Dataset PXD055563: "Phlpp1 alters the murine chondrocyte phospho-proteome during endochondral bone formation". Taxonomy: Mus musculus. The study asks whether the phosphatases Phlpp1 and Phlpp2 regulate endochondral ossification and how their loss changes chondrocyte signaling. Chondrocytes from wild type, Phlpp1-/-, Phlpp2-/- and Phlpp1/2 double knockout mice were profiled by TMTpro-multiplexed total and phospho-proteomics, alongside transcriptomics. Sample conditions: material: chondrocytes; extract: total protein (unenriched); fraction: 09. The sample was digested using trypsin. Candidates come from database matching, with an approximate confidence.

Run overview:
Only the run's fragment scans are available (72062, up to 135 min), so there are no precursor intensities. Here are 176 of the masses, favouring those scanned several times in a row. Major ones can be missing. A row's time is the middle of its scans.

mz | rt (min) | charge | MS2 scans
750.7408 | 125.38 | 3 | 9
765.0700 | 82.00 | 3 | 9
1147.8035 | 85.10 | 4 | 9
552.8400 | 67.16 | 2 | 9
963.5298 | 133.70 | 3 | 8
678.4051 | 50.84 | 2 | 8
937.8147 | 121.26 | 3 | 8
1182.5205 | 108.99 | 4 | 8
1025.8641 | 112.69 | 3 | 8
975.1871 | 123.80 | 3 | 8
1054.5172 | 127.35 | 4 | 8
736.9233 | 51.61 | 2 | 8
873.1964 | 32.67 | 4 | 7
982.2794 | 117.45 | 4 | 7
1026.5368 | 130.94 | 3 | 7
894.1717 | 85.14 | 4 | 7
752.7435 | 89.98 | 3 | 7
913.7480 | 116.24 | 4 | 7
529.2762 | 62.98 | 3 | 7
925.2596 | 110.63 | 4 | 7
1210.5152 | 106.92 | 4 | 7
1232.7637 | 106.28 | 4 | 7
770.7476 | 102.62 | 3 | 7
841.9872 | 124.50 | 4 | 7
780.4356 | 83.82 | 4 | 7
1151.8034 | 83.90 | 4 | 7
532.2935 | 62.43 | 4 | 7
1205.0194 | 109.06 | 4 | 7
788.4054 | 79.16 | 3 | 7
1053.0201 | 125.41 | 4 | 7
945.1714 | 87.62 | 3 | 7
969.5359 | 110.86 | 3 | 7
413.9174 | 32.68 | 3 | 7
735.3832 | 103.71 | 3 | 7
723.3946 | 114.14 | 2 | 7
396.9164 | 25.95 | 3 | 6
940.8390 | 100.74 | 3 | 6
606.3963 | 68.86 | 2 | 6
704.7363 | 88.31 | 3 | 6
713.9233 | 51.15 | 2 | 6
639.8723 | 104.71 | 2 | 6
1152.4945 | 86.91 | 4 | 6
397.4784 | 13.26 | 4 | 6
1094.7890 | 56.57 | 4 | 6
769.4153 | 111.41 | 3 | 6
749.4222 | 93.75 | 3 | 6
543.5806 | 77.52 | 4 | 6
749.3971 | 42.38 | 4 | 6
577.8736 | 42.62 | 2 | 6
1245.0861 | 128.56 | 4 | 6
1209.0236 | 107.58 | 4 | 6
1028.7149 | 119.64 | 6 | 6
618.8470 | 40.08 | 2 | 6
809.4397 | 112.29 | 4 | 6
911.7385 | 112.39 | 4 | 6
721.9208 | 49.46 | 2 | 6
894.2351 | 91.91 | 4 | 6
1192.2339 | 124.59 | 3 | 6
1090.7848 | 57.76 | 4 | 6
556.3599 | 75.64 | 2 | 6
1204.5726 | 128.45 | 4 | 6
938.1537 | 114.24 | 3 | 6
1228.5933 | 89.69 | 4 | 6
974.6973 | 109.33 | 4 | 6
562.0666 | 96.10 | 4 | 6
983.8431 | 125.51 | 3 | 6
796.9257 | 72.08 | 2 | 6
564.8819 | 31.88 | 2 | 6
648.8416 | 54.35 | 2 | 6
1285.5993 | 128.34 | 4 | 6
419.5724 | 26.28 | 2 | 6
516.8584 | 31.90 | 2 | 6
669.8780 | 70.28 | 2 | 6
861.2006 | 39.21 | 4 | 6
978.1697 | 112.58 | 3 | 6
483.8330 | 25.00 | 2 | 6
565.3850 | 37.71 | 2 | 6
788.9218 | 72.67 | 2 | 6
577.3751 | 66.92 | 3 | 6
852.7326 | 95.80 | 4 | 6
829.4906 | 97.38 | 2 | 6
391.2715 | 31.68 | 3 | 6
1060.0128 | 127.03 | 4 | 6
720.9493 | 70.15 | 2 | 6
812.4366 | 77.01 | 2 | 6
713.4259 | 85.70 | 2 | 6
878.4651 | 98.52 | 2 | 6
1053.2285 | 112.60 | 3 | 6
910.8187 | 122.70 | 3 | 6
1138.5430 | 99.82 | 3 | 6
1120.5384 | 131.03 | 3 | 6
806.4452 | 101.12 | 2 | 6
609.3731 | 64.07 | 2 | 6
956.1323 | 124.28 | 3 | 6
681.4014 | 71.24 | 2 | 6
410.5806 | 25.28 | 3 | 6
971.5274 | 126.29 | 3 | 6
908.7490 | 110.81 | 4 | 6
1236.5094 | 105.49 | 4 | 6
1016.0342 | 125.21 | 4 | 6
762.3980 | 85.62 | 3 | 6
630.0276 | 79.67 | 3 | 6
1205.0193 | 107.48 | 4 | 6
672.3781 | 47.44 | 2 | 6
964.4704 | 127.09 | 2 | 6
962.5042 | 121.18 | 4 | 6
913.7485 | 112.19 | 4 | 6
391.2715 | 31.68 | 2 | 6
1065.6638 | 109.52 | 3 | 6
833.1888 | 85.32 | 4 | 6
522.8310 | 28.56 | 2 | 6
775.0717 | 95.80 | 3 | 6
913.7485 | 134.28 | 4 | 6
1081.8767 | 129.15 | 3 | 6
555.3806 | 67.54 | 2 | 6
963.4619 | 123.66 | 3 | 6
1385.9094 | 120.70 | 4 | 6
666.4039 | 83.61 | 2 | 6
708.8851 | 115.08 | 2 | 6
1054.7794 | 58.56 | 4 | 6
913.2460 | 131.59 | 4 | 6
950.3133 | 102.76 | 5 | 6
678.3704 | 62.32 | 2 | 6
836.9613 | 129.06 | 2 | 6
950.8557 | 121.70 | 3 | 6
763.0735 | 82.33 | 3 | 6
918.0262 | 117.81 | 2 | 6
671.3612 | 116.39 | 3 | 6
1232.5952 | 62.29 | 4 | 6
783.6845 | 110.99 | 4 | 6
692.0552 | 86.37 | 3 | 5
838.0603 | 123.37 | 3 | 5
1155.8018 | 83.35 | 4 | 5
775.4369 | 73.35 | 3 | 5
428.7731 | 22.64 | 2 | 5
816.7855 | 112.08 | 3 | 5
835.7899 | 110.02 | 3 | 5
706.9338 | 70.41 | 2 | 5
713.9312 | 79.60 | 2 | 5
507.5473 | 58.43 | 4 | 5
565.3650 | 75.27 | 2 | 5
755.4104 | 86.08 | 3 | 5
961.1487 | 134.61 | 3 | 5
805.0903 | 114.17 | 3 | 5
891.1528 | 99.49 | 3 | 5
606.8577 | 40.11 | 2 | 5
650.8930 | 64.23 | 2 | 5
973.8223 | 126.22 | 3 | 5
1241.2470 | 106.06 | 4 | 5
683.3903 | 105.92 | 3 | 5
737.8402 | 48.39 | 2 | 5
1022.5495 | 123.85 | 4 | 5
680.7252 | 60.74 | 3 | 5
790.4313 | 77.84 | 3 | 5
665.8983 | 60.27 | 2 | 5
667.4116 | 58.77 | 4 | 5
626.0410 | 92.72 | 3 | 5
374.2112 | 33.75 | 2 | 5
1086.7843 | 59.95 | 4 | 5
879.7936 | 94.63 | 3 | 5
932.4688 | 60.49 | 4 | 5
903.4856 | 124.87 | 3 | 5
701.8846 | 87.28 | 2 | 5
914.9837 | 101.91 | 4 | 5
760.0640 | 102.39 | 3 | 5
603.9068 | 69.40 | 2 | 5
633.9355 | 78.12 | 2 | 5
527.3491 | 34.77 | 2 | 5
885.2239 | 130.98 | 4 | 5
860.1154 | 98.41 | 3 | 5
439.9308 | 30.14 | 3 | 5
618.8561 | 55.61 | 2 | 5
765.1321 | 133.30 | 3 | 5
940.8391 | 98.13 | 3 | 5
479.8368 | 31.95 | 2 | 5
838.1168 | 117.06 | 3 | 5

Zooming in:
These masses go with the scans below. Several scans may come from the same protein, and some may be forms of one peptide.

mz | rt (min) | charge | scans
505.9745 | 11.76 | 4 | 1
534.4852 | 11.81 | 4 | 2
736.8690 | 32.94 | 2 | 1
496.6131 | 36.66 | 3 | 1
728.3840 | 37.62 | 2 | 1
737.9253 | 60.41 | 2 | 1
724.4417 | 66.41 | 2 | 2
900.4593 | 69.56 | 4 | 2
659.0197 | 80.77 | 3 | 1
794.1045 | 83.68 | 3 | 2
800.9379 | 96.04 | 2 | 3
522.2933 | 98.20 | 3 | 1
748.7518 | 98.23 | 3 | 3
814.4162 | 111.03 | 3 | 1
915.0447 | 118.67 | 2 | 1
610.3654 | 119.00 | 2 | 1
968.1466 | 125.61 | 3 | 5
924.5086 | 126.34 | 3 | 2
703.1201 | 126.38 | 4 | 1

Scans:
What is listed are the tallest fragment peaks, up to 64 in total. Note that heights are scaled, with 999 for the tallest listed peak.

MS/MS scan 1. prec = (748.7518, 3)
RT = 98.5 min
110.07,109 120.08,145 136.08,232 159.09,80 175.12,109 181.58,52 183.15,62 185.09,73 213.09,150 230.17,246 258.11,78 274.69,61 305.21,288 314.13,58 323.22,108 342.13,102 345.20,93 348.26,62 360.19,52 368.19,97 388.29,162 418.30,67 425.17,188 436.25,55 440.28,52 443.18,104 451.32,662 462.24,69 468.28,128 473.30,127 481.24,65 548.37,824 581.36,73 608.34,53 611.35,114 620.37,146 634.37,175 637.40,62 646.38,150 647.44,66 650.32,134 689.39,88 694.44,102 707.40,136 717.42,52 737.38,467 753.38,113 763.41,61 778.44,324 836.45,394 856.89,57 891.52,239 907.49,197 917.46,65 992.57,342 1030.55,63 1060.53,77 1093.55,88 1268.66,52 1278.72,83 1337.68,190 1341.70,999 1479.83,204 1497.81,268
Assignment: unknown

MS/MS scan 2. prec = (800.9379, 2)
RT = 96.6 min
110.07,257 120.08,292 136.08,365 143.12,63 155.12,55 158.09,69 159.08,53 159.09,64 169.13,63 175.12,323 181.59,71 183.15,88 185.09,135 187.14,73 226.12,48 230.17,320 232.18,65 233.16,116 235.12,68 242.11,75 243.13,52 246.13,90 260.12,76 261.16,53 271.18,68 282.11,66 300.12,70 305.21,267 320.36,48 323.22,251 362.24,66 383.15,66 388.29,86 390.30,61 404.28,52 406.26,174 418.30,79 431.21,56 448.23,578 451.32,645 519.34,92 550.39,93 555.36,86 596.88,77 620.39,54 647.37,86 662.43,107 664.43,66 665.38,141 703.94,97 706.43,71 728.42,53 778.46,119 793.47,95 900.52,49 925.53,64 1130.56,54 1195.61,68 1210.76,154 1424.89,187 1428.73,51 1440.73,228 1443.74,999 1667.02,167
Assignment: (tmtpro)-TSATLFIDC(cam)IR, 0.99
From: Collagen alpha-1(IX) chain (Col9a1, Q8BSQ4)
Peak assignments:
120.08  imm. F
158.09  y1-NH3
175.12  y1
242.11  SAT-H2O internal
260.12  SAT internal
271.18  y2-NH3
305.21  whole tag
406.26  b1
431.21  y3-NH3
448.23  y3
647.37  b4-H2O
665.38  b4
778.46  b5
925.53  b6
1195.61  y10

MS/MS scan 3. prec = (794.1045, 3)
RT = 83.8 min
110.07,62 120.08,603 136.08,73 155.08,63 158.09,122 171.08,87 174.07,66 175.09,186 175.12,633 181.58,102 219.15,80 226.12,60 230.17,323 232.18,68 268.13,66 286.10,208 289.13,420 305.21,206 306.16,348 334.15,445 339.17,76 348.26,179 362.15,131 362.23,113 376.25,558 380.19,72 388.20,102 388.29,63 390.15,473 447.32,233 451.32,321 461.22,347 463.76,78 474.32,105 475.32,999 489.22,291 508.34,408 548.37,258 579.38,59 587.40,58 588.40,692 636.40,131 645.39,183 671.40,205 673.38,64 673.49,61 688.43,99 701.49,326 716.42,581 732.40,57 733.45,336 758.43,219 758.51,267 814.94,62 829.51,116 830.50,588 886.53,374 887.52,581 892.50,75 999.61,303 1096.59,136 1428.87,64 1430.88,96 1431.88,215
Assignment: (tmtpro)-GLP(ox)GAIGLP(ox)GDP(ox)GPASYGK(tmtpro), 0.70
From: Collagen alpha-1(IX) chain (Col9a1, Q8BSQ4), if the peptide is right
Peak assignments:
136.08  imm. Y
226.12  GPA internal
268.13  P(ox)GP internal
286.10  P(ox)GD internal
305.21  whole tag
339.17  P(ox)GPA internal
362.23  b1
447.32  a2
451.32  y1
463.76  y6 2+
475.32  b2
508.34  y2
645.39  b4
671.40  y3
688.43  a5
716.42  b5
758.43  y4
829.51  b6
886.53  b7
999.61  b8
1096.59  y8

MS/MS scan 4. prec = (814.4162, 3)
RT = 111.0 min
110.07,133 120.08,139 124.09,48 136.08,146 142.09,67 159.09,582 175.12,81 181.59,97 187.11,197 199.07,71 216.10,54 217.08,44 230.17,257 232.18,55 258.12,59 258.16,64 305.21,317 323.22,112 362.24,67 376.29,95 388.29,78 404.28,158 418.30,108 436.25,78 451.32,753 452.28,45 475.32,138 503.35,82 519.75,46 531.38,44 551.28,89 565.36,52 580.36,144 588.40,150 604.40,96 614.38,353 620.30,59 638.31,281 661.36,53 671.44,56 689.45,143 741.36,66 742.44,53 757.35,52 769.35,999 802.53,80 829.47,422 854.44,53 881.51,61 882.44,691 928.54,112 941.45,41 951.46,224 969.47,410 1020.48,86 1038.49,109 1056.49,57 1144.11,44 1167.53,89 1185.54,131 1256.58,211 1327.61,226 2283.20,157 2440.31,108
Assignment: (tmtpro)-MDSMLSSEAAWVSQYK(tmtpro), 0.99
From: RAD50-interacting protein 1 (Rint1, Q8BZ36)
Peak assignments:
136.08  imm. Y
159.09  imm. W
187.11  VS internal
199.07  SE-H2O internal
216.10  SQ internal
217.08  SE internal
258.12  AW internal
305.21  whole tag
436.25  b1
451.32  y1
551.28  b2
614.38  y2
620.30  b3-H2O
638.31  b3
741.36  a4
742.44  y3
769.35  b4
829.47  y4
854.44  a5
882.44  b5
928.54  y5
951.46  b6-H2O
969.47  b6
1038.49  b7-H2O
1056.49  b7
1167.53  b8-H2O
1185.54  b8
1256.58  b9
1327.61  b10

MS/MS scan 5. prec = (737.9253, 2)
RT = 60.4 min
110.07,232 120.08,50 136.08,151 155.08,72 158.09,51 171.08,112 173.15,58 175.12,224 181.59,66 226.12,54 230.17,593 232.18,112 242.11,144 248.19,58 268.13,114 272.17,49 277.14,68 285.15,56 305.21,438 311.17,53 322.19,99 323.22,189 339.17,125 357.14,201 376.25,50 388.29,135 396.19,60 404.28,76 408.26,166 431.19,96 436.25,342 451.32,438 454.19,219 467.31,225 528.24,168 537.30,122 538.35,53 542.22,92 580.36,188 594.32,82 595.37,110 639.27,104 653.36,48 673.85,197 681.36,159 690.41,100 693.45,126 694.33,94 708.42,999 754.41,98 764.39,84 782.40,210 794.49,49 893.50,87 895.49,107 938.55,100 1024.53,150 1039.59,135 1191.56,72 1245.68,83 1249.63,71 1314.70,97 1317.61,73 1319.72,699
Assignment: (tmtpro)-MTGSTLEK(tmtpro), 0.99
From: Collagen alpha-1(IX) chain (Col9a1, Q8BSQ4)
Peak assignments:
305.21  whole tag
408.26  a1
436.25  b1
451.32  y1
537.30  b2
580.36  y2
594.32  b3
653.36  a4
681.36  b4
693.45  y3
754.41  a5
764.39  b5-H2O
782.40  b5
794.49  y4
895.49  b6
938.55  y6
1024.53  b7
1039.59  y7

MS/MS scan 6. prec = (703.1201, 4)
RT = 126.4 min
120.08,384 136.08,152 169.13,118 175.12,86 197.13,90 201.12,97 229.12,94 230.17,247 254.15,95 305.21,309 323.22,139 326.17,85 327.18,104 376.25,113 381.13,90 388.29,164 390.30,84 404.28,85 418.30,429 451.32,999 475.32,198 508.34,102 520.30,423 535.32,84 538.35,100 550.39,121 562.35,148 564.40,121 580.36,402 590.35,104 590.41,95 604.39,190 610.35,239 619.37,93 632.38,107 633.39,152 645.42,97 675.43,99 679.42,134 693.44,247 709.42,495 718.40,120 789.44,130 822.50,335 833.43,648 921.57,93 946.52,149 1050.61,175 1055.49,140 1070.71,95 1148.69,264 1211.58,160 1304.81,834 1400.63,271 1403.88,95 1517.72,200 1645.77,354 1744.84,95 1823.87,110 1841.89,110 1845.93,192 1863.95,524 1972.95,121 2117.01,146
Assignment: (tmtpro)-IGQDDLPGFDLISQFQIEK(tmtpro), carrying a calcium ion in place of two protons (+37.947 Da) at an undetermined site, 0.90
From: Collagen alpha-1(IX) chain (Col9a1, Q8BSQ4)
Peak assignments:
120.08  imm. F
201.12  IS internal
229.12  DL internal
305.21  whole tag
390.30  a1
418.30  b1
451.32  y1
475.32  b2
562.35  y2-H2O
580.36  y2
675.43  y3-H2O
693.44  y3
718.40  b4
833.43  b5
946.52  b6
1400.63  b10
1823.87  b14-H2O
1841.89  b14
1845.93  y13-H2O
1863.95  y13
2117.01  b16

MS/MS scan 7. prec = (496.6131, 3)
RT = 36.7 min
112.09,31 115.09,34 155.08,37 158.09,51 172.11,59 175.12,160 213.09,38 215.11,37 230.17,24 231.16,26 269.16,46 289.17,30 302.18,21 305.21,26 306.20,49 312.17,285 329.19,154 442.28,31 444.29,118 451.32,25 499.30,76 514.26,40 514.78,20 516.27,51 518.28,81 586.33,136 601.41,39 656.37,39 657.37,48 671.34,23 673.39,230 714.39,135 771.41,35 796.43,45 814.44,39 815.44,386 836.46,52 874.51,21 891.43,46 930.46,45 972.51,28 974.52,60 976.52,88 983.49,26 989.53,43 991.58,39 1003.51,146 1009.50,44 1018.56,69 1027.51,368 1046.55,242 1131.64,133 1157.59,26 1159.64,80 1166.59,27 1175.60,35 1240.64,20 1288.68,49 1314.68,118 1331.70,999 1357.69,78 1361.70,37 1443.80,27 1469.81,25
Assignment: (tmtpro)-RPDTGASGLPGR, 0.99
From: Collagen alpha-1(IX) chain (Col9a1, Q8BSQ4)
Peak assignments:
112.09  imm. R-NH3
155.08  PG internal
158.09  y1-NH3
175.12  y1
213.09  PD internal
215.11  y2-NH3
231.16  b1 2+
305.21  whole tag
312.17  y3-NH3
329.19  y3
442.28  y4
499.30  y5
514.26  y11 2+
514.78  b8-H2O 2+
586.33  y6
656.37  b3-NH3
657.37  y7
673.39  b3
714.39  y8
814.44  b5-NH3
815.44  y9
930.46  y10
972.51  b7-NH3
989.53  b7
1009.50  y11-H2O
1018.56  a8
1027.51  y11
1046.55  b8
1131.64  a9
1159.64  b9

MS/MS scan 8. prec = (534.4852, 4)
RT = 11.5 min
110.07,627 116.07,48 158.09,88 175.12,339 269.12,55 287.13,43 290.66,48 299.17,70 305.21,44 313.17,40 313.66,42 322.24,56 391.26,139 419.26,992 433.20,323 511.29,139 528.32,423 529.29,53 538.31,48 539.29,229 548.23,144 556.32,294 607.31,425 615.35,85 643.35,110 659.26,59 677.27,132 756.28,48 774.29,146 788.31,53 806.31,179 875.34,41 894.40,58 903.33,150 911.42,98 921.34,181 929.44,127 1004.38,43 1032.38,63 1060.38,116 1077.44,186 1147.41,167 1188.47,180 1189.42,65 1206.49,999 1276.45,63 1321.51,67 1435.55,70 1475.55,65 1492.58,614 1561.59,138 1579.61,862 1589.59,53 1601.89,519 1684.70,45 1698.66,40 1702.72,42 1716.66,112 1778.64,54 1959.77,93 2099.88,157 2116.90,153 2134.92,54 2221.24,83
Assignment: (tmtpro)-NHSGNDERDEEDEER, 0.99
From: PHD finger protein 6 (Phf6, Q9D4J7)
Peak assignments:
110.07  imm. H
158.09  y1-NH3
175.12  y1
287.13  y2-NH3
305.21  whole tag
313.17  b3-H2O 2+
313.66  b3-NH3 2+
391.26  a1
419.26  b1
433.20  y3
528.32  a2
538.31  b2-H2O
539.29  b2-NH3
548.23  y4
556.32  b2
615.35  a3
643.35  b3
659.26  y5-H2O
677.27  y5
788.31  y6-H2O
806.31  y6
903.33  y7-H2O
911.42  b6-H2O
921.34  y7
929.44  b6
1077.44  y8
1188.47  y9-H2O
1206.49  y9
1321.51  y10
1435.55  y11
1475.55  y12-NH3
1492.58  y12
1561.59  y13-H2O
1579.61  y13
1684.70  b12-H2O
1698.66  y14-H2O
1702.72  b12
1716.66  y14
2134.92  p

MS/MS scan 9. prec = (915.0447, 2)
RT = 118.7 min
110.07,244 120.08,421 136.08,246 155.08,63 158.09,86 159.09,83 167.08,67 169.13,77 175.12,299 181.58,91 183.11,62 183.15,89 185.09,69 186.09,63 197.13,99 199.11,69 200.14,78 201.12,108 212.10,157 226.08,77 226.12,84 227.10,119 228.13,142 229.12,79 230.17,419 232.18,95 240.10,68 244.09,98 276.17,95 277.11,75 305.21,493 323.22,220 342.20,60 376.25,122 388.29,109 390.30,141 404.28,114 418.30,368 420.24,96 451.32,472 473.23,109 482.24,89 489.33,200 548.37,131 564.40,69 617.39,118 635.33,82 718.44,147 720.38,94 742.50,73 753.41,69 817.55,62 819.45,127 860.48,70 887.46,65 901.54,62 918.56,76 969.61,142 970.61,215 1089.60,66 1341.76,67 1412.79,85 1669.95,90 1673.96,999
Assignment: (tmtpro)-LAQQDVEILLNLR, 0.90
From: RAD50-interacting protein 1 (Rint1, Q8BZ36)
Peak assignments:
158.09  y1-NH3
175.12  y1
305.21  whole tag
390.30  a1
418.30  b1
489.33  b2
617.39  b3
860.48  b5
969.61  y8

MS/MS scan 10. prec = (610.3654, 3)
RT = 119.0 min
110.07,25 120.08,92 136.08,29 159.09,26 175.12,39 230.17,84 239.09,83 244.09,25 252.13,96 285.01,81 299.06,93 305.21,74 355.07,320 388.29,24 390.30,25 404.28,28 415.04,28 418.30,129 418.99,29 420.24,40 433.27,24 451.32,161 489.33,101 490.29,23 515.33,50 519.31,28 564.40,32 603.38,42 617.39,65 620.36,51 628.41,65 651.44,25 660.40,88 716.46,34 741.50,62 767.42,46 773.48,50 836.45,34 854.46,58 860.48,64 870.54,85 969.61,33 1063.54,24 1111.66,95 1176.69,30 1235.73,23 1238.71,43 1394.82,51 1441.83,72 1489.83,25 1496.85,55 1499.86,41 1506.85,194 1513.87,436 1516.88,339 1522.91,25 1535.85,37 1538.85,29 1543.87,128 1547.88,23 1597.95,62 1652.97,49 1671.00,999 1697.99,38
Same neutral mass as scan 9, in a different charge state and at about the same time. Recurring here: scan 9's b1, b2, b3, b5, y1 and y8.
Assignment: (tmtpro)-LAQQDVEILLNLR, 0.90
From: RAD50-interacting protein 1 (Rint1, Q8BZ36)
Peak assignments:
175.12  y1
305.21  whole tag
390.30  a1
418.30  b1
489.33  b2
515.33  y4
617.39  b3
628.41  y5
741.50  y6
860.48  b5
870.54  y7
969.61  y8

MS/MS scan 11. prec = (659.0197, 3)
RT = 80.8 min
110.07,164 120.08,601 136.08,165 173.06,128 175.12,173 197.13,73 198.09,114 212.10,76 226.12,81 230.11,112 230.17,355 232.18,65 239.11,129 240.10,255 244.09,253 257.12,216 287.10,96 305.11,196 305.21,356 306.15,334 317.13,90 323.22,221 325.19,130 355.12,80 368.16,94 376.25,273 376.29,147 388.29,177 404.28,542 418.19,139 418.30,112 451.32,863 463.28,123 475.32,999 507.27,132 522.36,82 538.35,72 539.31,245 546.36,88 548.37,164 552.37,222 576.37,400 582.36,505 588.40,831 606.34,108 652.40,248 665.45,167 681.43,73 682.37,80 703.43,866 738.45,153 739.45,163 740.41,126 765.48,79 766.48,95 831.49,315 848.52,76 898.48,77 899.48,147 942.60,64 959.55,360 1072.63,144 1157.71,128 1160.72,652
Assignment: (tmtpro)-VAIDQQLTQQQLN(deam)GN, 0.60; (tmtpro)-VAIDQQLTQQQLNGN(deam), 0.25
From: PHD finger protein 6 (Phf6, Q9D4J7)
Peak assignments for the first candidate:
173.06  y2-NH3
287.10  y3-H2O
305.11  y3
305.21  whole tag
376.29  a1
404.28  b1
418.19  y4
475.32  b2
588.40  b3
703.43  b4
831.49  b5
959.55  b6
1072.63  b7

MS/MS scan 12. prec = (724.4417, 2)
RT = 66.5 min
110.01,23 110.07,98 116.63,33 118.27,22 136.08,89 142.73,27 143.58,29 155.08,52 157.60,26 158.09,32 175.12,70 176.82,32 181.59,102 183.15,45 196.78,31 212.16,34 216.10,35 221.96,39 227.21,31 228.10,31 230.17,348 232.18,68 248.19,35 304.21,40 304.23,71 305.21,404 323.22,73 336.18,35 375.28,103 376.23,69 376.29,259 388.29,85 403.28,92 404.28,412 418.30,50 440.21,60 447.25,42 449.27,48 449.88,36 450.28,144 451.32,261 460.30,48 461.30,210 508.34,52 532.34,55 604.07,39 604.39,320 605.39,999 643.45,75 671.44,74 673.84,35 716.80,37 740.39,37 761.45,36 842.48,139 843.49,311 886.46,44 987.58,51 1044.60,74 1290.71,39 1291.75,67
Assignment: (tmtpro)-VGPIGDPGK(tmtpro), 0.99
From: Collagen alpha-1(IX) chain (Col9a1, Q8BSQ4)
Peak assignments:
155.08  GP internal
305.21  whole tag
376.29  a1
404.28  b1
451.32  y1
461.30  b2
508.34  y2
605.39  y3
643.45  a4
671.44  b4
843.49  b6
987.58  y7
1044.60  y8

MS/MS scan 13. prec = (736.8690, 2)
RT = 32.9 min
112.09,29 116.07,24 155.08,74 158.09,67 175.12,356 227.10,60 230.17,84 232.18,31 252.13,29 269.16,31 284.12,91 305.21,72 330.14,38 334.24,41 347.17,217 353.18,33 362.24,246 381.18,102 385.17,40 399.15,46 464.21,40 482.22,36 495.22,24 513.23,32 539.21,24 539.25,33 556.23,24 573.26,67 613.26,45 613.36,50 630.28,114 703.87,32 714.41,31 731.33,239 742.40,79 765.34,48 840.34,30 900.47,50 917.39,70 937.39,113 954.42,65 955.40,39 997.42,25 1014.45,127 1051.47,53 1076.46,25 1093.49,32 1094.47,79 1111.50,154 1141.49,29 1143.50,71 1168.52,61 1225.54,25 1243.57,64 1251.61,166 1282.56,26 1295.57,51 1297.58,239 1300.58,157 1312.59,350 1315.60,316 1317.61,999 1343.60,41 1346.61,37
Assignment: (tmtpro)-GPPGETGPEGDR, 0.99
From: Collagen alpha-1(IX) chain (Col9a1, Q8BSQ4)
Peak assignments:
112.09  imm. R-NH3
158.09  y1-NH3
175.12  y1
252.13  PPG internal
284.12  PGE internal
305.21  whole tag
330.14  y3-NH3
334.24  a1
347.17  y3
362.24  b1
381.18  PPGE internal
385.17  PGET internal
399.15  PEGD internal
482.22  PPGET internal
539.25  PPGETG internal
556.23  y5-NH3
573.26  y5
613.26  y6-NH3
613.36  b4
630.28  y6
714.41  a5
731.33  y7
742.40  b5
900.47  b7
917.39  y9
997.42  y10-NH3
1014.45  y10
1093.49  y11-H2O
1094.47  y11-NH3
1111.50  y11

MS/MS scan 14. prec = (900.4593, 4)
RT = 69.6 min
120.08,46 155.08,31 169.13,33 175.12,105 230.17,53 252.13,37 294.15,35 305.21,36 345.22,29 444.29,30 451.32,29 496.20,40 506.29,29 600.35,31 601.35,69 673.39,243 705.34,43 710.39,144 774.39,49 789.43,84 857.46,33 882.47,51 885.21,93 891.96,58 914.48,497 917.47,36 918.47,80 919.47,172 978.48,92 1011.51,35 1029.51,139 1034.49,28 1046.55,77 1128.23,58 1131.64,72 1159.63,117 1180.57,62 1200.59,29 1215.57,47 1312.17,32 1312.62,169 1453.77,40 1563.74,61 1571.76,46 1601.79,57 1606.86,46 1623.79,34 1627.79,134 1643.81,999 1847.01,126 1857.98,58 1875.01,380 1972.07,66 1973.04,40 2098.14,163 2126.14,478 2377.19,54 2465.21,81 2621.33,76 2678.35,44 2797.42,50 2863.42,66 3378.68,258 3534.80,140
Against scan 7, the neutral mass is about 2110.99 Da heavier. Recurring here: scan 7's b3, b8, b9 and y1.
Assignment: (tmtpro)-RPDTGASGLPGRPGPPGPPGPPGEN(deam)GFP(ox)GQMGIR, 0.75; (tmtpro)-RPDTGASGLPGRPGPPGPPGPPGEN(deam)GFPGQM(ox)GIR, 0.15
Localization is not certain.
From: Collagen alpha-1(IX) chain (Col9a1, Q8BSQ4)
Peak assignments for the first candidate:
120.08  imm. F
175.12  y1
252.13  PGP internal
294.15  y5-NH3 2+
305.21  whole tag
345.22  y3
496.20  PPGEN(deam) internal
673.39  b3
774.39  y7
978.48  y9
1046.55  b8
1131.64  a9
1159.63  b9
1606.86  b14-NH3
1627.79  b31 2+
1847.01  a17
1857.98  b17-NH3
1875.01  b17
1972.07  b18
2098.14  a20
2126.14  b20
2621.33  b25
2678.35  b26

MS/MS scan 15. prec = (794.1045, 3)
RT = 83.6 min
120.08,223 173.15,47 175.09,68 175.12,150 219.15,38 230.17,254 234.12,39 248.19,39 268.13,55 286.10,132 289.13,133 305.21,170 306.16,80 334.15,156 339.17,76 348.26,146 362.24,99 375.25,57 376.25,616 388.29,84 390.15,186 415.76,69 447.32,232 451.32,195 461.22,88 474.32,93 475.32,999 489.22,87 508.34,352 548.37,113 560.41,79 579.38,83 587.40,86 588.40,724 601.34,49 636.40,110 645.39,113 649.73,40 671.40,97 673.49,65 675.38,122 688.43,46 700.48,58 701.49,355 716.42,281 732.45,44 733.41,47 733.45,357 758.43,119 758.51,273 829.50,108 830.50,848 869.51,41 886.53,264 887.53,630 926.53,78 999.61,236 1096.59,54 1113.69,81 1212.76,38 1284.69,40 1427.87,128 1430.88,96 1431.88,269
Assignment: (tmtpro)-GLP(ox)GAIGLP(ox)GDP(ox)GPASYGK(tmtpro), 0.75
From: Collagen alpha-1(IX) chain (Col9a1, Q8BSQ4), if the peptide is right
Peak assignments:
268.13  P(ox)GP internal
286.10  P(ox)GD internal
305.21  whole tag
339.17  P(ox)GPA internal
362.24  b1
447.32  a2
451.32  y1
475.32  b2
508.34  y2
645.39  b4
671.40  y3
688.43  a5
716.42  b5
758.43  y4
886.53  b7
926.53  y6
999.61  b8
1096.59  y8

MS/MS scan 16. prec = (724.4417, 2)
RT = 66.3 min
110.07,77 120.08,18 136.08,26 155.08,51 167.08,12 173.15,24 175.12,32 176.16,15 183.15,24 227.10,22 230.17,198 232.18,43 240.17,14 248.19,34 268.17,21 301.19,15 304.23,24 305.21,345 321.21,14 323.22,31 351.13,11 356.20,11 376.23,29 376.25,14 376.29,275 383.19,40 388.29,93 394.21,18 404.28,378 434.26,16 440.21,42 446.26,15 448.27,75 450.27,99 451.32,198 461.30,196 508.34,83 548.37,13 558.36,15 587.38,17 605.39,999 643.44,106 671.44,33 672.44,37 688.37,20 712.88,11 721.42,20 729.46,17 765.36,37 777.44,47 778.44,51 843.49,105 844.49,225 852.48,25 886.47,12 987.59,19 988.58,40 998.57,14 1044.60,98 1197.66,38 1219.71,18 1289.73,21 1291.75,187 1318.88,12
Same precursor as scan 12 and at about the same time. The peaks in common include scan 12's b2, b4, b6, y1, y2, y3, y7 and y8.
Assignment: (tmtpro)-VGPIGDPGK(tmtpro), 0.99
From: Collagen alpha-1(IX) chain (Col9a1, Q8BSQ4)
Peak assignments:
155.08  GP internal
268.17  GPI internal
305.21  whole tag
376.29  a1
383.19  PIGD internal
404.28  b1
451.32  y1
461.30  b2
508.34  y2
558.36  b3
587.38  y3-H2O
605.39  y3
643.44  a4
671.44  b4
777.44  y5
843.49  b6
987.59  y7
1044.60  y8

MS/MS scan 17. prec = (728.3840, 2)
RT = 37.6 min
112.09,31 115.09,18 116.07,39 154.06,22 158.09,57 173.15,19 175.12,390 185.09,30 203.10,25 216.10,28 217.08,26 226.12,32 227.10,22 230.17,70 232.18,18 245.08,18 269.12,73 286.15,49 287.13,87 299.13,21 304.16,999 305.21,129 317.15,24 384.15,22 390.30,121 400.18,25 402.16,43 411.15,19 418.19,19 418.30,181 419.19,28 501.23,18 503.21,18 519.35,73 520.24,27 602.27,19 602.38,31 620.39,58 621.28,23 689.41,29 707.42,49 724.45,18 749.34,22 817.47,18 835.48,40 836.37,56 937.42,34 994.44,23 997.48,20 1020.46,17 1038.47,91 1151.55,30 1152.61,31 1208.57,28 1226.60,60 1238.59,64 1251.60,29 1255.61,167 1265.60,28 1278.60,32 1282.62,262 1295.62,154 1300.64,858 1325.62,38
Assignment: (tmtpro)-ITTSQTTDER, 0.99
From: Collagen alpha-1(IX) chain (Col9a1, Q8BSQ4)
Peak assignments:
112.09  imm. R-NH3
158.09  y1-NH3
175.12  y1
185.09  TT-H2O internal
203.10  TT internal
216.10  SQ internal
217.08  TD internal
245.08  DE internal
286.15  y2-H2O
287.13  y2-NH3
299.13  TSQ-H2O internal
304.16  y2
305.21  whole tag
317.15  TSQ internal
390.30  a1
402.16  y3-NH3
418.19  TTSQ internal
418.30  b1
419.19  y3
503.21  y4-NH3
519.35  b2
520.24  y4
602.38  b3-H2O
620.39  b3
621.28  y5
689.41  b4-H2O
707.42  b4
749.34  y6
817.47  b5-H2O
835.48  b5
836.37  y7
937.42  y8
1020.46  y9-H2O
1038.47  y9
1152.61  b8

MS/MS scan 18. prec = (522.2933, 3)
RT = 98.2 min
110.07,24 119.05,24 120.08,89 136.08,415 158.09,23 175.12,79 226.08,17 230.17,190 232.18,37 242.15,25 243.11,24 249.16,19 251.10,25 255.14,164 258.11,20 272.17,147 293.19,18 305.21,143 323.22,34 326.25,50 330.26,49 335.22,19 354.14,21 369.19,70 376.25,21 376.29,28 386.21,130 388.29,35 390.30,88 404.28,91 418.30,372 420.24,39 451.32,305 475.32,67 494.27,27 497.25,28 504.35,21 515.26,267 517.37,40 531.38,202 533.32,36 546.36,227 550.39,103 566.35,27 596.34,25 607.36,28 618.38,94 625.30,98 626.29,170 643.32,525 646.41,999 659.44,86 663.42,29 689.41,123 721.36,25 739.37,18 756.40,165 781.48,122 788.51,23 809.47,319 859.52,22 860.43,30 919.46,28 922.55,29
Assignment: (tmtpro)-LLDYLQENPR, 0.99
From: B-cell lymphoma/leukemia 10 (Bcl10, Q9Z0H7)
Peak assignments:
136.08  imm. Y
158.09  y1-NH3
175.12  y1
242.15  LQ internal
255.14  y2-NH3
258.11  QE internal
272.17  y2
305.21  whole tag
369.19  y3-NH3
386.21  y3
390.30  a1
418.30  b1
497.25  y4-H2O
515.26  y4
531.38  b2
625.30  y5-H2O
626.29  y5-NH3
643.32  y5
646.41  b3
739.37  y6-NH3
756.40  y6
781.48  a4
809.47  b4
919.46  y7
922.55  b5

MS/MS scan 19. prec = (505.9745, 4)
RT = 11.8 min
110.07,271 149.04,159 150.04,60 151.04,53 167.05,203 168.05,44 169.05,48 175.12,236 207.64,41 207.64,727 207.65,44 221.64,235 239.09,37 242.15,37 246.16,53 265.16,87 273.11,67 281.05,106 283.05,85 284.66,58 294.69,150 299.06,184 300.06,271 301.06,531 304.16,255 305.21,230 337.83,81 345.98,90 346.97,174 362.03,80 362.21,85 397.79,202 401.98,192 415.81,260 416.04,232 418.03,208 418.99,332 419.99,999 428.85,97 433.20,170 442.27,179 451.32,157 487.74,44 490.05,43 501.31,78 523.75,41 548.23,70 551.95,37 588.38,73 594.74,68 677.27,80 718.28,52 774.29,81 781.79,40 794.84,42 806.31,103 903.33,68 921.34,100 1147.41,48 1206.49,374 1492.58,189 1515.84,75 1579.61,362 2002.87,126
Relative to scan 8, this peptide measures about 114.04 Da lighter. The peaks in common include scan 8's y3, y4, y5, y6, y7, y9, y12 and y13. Moved by the same mass: scan 8's b2 to 442.27 (b1 here).
Assignment: (tmtpro)-HSGNDERDEEDEER, 0.99
From: PHD finger protein 6 (Phf6, Q9D4J7)
Peak assignments:
110.07  imm. H
175.12  y1
221.64  b1 2+
265.16  b2 2+
284.66  b3-H2O 2+
304.16  y2
305.21  whole tag
433.20  y3
442.27  b1
501.31  a2
548.23  y4
594.74  y9-H2O 2+
677.27  y5
718.28  y11 2+
781.79  y13-NH3 2+
794.84  b11 2+
806.31  y6
903.33  y7-H2O
921.34  y7
1206.49  y9
1492.58  y12
1579.61  y13

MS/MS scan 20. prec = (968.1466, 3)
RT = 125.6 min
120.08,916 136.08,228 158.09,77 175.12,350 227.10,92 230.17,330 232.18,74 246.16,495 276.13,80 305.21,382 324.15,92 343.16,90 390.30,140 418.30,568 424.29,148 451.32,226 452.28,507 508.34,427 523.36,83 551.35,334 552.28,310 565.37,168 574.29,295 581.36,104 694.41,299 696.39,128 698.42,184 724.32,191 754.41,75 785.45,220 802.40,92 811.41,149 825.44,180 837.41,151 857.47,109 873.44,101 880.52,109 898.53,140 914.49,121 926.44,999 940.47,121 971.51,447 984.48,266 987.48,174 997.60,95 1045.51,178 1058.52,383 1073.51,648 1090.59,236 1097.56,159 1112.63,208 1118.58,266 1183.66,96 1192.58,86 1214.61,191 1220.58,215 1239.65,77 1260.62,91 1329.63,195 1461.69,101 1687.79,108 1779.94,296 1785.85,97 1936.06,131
Assignment: (tmtpro)-LFEYGGFPPESNYLFLGDYVDR, 0.99
From: Serine/threonine-protein phosphatase PP1-alpha catalytic subunit (Ppp1ca, P62137) (or a close relative)
Peak assignments:
120.08  imm. F
136.08  imm. Y
158.09  y1-NH3
175.12  y1
305.21  whole tag
324.15  PPE internal
390.30  a1
418.30  b1
552.28  y4
565.37  b2
694.41  b3
724.32  y6
837.41  y7
857.47  b4
914.49  b5
971.51  b6
984.48  y8
1090.59  a7
1097.56  y9
1118.58  b7
1260.62  y10
1461.69  y12
1687.79  y14

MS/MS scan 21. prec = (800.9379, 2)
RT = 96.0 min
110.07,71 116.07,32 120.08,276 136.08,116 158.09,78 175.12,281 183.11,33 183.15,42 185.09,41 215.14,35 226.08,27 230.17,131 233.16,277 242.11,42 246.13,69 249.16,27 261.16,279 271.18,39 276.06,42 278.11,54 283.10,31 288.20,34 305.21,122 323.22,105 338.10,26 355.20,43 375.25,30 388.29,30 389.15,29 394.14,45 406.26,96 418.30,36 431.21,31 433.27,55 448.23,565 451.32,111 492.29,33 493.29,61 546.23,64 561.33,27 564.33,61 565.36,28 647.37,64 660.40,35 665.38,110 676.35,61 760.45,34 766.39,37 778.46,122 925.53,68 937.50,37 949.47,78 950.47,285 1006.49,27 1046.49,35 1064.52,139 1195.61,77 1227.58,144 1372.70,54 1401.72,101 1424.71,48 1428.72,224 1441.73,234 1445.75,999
Same precursor as scan 2. Shared peaks include that scan's b1, b4, b5, b6, y1, y3 and y10.
Assignment: (tmtpro)-TSATLFIDC(cam)IR, 0.99
From: Collagen alpha-1(IX) chain (Col9a1, Q8BSQ4)
Peak assignments:
120.08  imm. F
158.09  y1-NH3
175.12  y1
271.18  y2-NH3
288.20  y2
305.21  whole tag
389.15  IDC(cam) internal
406.26  b1
431.21  y3-NH3
448.23  y3
493.29  b2
546.23  y4-NH3
564.33  b3
647.37  b4-H2O
665.38  b4
676.35  y5
760.45  b5-H2O
778.46  b5
925.53  b6
1195.61  y10

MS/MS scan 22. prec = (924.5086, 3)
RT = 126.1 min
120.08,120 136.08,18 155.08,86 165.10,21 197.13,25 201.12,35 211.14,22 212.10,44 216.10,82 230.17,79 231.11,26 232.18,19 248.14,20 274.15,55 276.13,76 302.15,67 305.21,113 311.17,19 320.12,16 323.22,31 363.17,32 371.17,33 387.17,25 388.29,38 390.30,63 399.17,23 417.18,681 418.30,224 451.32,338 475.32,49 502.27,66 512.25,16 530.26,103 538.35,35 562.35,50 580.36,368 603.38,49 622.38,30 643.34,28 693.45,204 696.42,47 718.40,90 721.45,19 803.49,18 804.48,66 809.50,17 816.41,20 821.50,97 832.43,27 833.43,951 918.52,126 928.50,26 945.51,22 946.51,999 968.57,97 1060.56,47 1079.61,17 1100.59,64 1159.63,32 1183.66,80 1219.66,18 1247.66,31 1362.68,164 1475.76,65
Compared with scan 6, the neutral mass is about 37.95 Da lighter. Recurring here: scan 6's b1, b2, b4, b5, b6, y1, y2 and y3. Shifted by that mass: that scan's b10 to 1362.68.
Assignment: (tmtpro)-IGQDDLPGFDLISQFQIEK(tmtpro), 0.99
From: Collagen alpha-1(IX) chain (Col9a1, Q8BSQ4)
Peak assignments:
120.08  imm. F
155.08  PG internal
201.12  IS internal
211.14  LP internal
216.10  SQ internal
248.14  QF-CO internal
276.13  QF internal
302.15  PGF internal
305.21  whole tag
320.12  GFD internal
363.17  SQF internal
390.30  a1
417.18  PGFD internal
418.30  b1
451.32  y1
475.32  b2
530.26  PGFDL internal
562.35  y2-H2O
580.36  y2
603.38  b3
643.34  PGFDLI internal
693.45  y3
696.42  y9-H2O 2+
718.40  b4
803.49  y4-H2O
804.48  y4-NH3
816.41  b5-NH3
821.50  y4
833.43  b5
918.52  a6
928.50  b6-H2O
946.51  b6
968.57  y5
1079.61  y6-NH3
1100.59  b8
1183.66  y7
1219.66  a9
1247.66  b9
1362.68  b10
1475.76  b11

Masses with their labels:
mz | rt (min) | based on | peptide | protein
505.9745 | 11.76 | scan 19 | (tmtpro)-HSGNDERDEEDEER | Phf6
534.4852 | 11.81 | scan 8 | (tmtpro)-NHSGNDERDEEDEER | Phf6
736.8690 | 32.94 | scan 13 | (tmtpro)-GPPGETGPEGDR | Col9a1
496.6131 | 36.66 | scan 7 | (tmtpro)-RPDTGASGLPGR | Col9a1
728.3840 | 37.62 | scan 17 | (tmtpro)-ITTSQTTDER | Col9a1
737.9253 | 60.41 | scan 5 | (tmtpro)-MTGSTLEK(tmtpro) | Col9a1
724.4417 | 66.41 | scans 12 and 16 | (tmtpro)-VGPIGDPGK(tmtpro) | Col9a1
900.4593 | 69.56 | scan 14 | (tmtpro)-RPDTGASGLPGRPGPPGPPGPPGEN(deam)GFP(ox)GQMGIR (site uncertain) | Col9a1
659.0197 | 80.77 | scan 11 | (tmtpro)-VAIDQQLTQQQLN(deam)GN (uncertain) | Phf6
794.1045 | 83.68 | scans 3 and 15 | (tmtpro)-GLP(ox)GAIGLP(ox)GDP(ox)GPASYGK(tmtpro) (uncertain) | Col9a1, if the peptide is right
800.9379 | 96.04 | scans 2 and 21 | (tmtpro)-TSATLFIDC(cam)IR | Col9a1
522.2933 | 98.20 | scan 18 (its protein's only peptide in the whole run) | (tmtpro)-LLDYLQENPR | Bcl10 (rests on one peptide)
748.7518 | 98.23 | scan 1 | no label | -
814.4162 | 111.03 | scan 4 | (tmtpro)-MDSMLSSEAAWVSQYK(tmtpro) | Rint1
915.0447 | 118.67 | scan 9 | (tmtpro)-LAQQDVEILLNLR | Rint1
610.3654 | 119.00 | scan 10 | (tmtpro)-LAQQDVEILLNLR | Rint1
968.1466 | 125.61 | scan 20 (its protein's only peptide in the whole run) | (tmtpro)-LFEYGGFPPESNYLFLGDYVDR | Ppp1ca (or a close relative) (rests on one peptide)
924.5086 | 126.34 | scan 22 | (tmtpro)-IGQDDLPGFDLISQFQIEK(tmtpro) | Col9a1
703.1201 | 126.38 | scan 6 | (tmtpro)-IGQDDLPGFDLISQFQIEK(tmtpro) + a calcium ion in place of two protons (+37.947 Da) (site open) | Col9a1

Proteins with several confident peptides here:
- Scans 2, 5, 6, 7, 12, 13, 14, 16, 17, 21 and 22: 8 peptides of Collagen alpha-1(IX) chain (Col9a1, Q8BSQ4). These scans cover residues 49-67, 119-126, 190-200, 259-268, 378-386, 508-519 and 783-816 of its 921 residues. Scans 3 and 15 may belong here too.
- Scans 4, 9 and 10: 2 peptides of RAD50-interacting protein 1 (Rint1, Q8BZ36). These scans cover residues 450-465 and 772-784 of its 792 residues.
- Scans 8, 11 and 19: 3 peptides of PHD finger protein 6 (Phf6, Q9D4J7). These scans cover residues 328-342 and 350-364 of its 364 residues.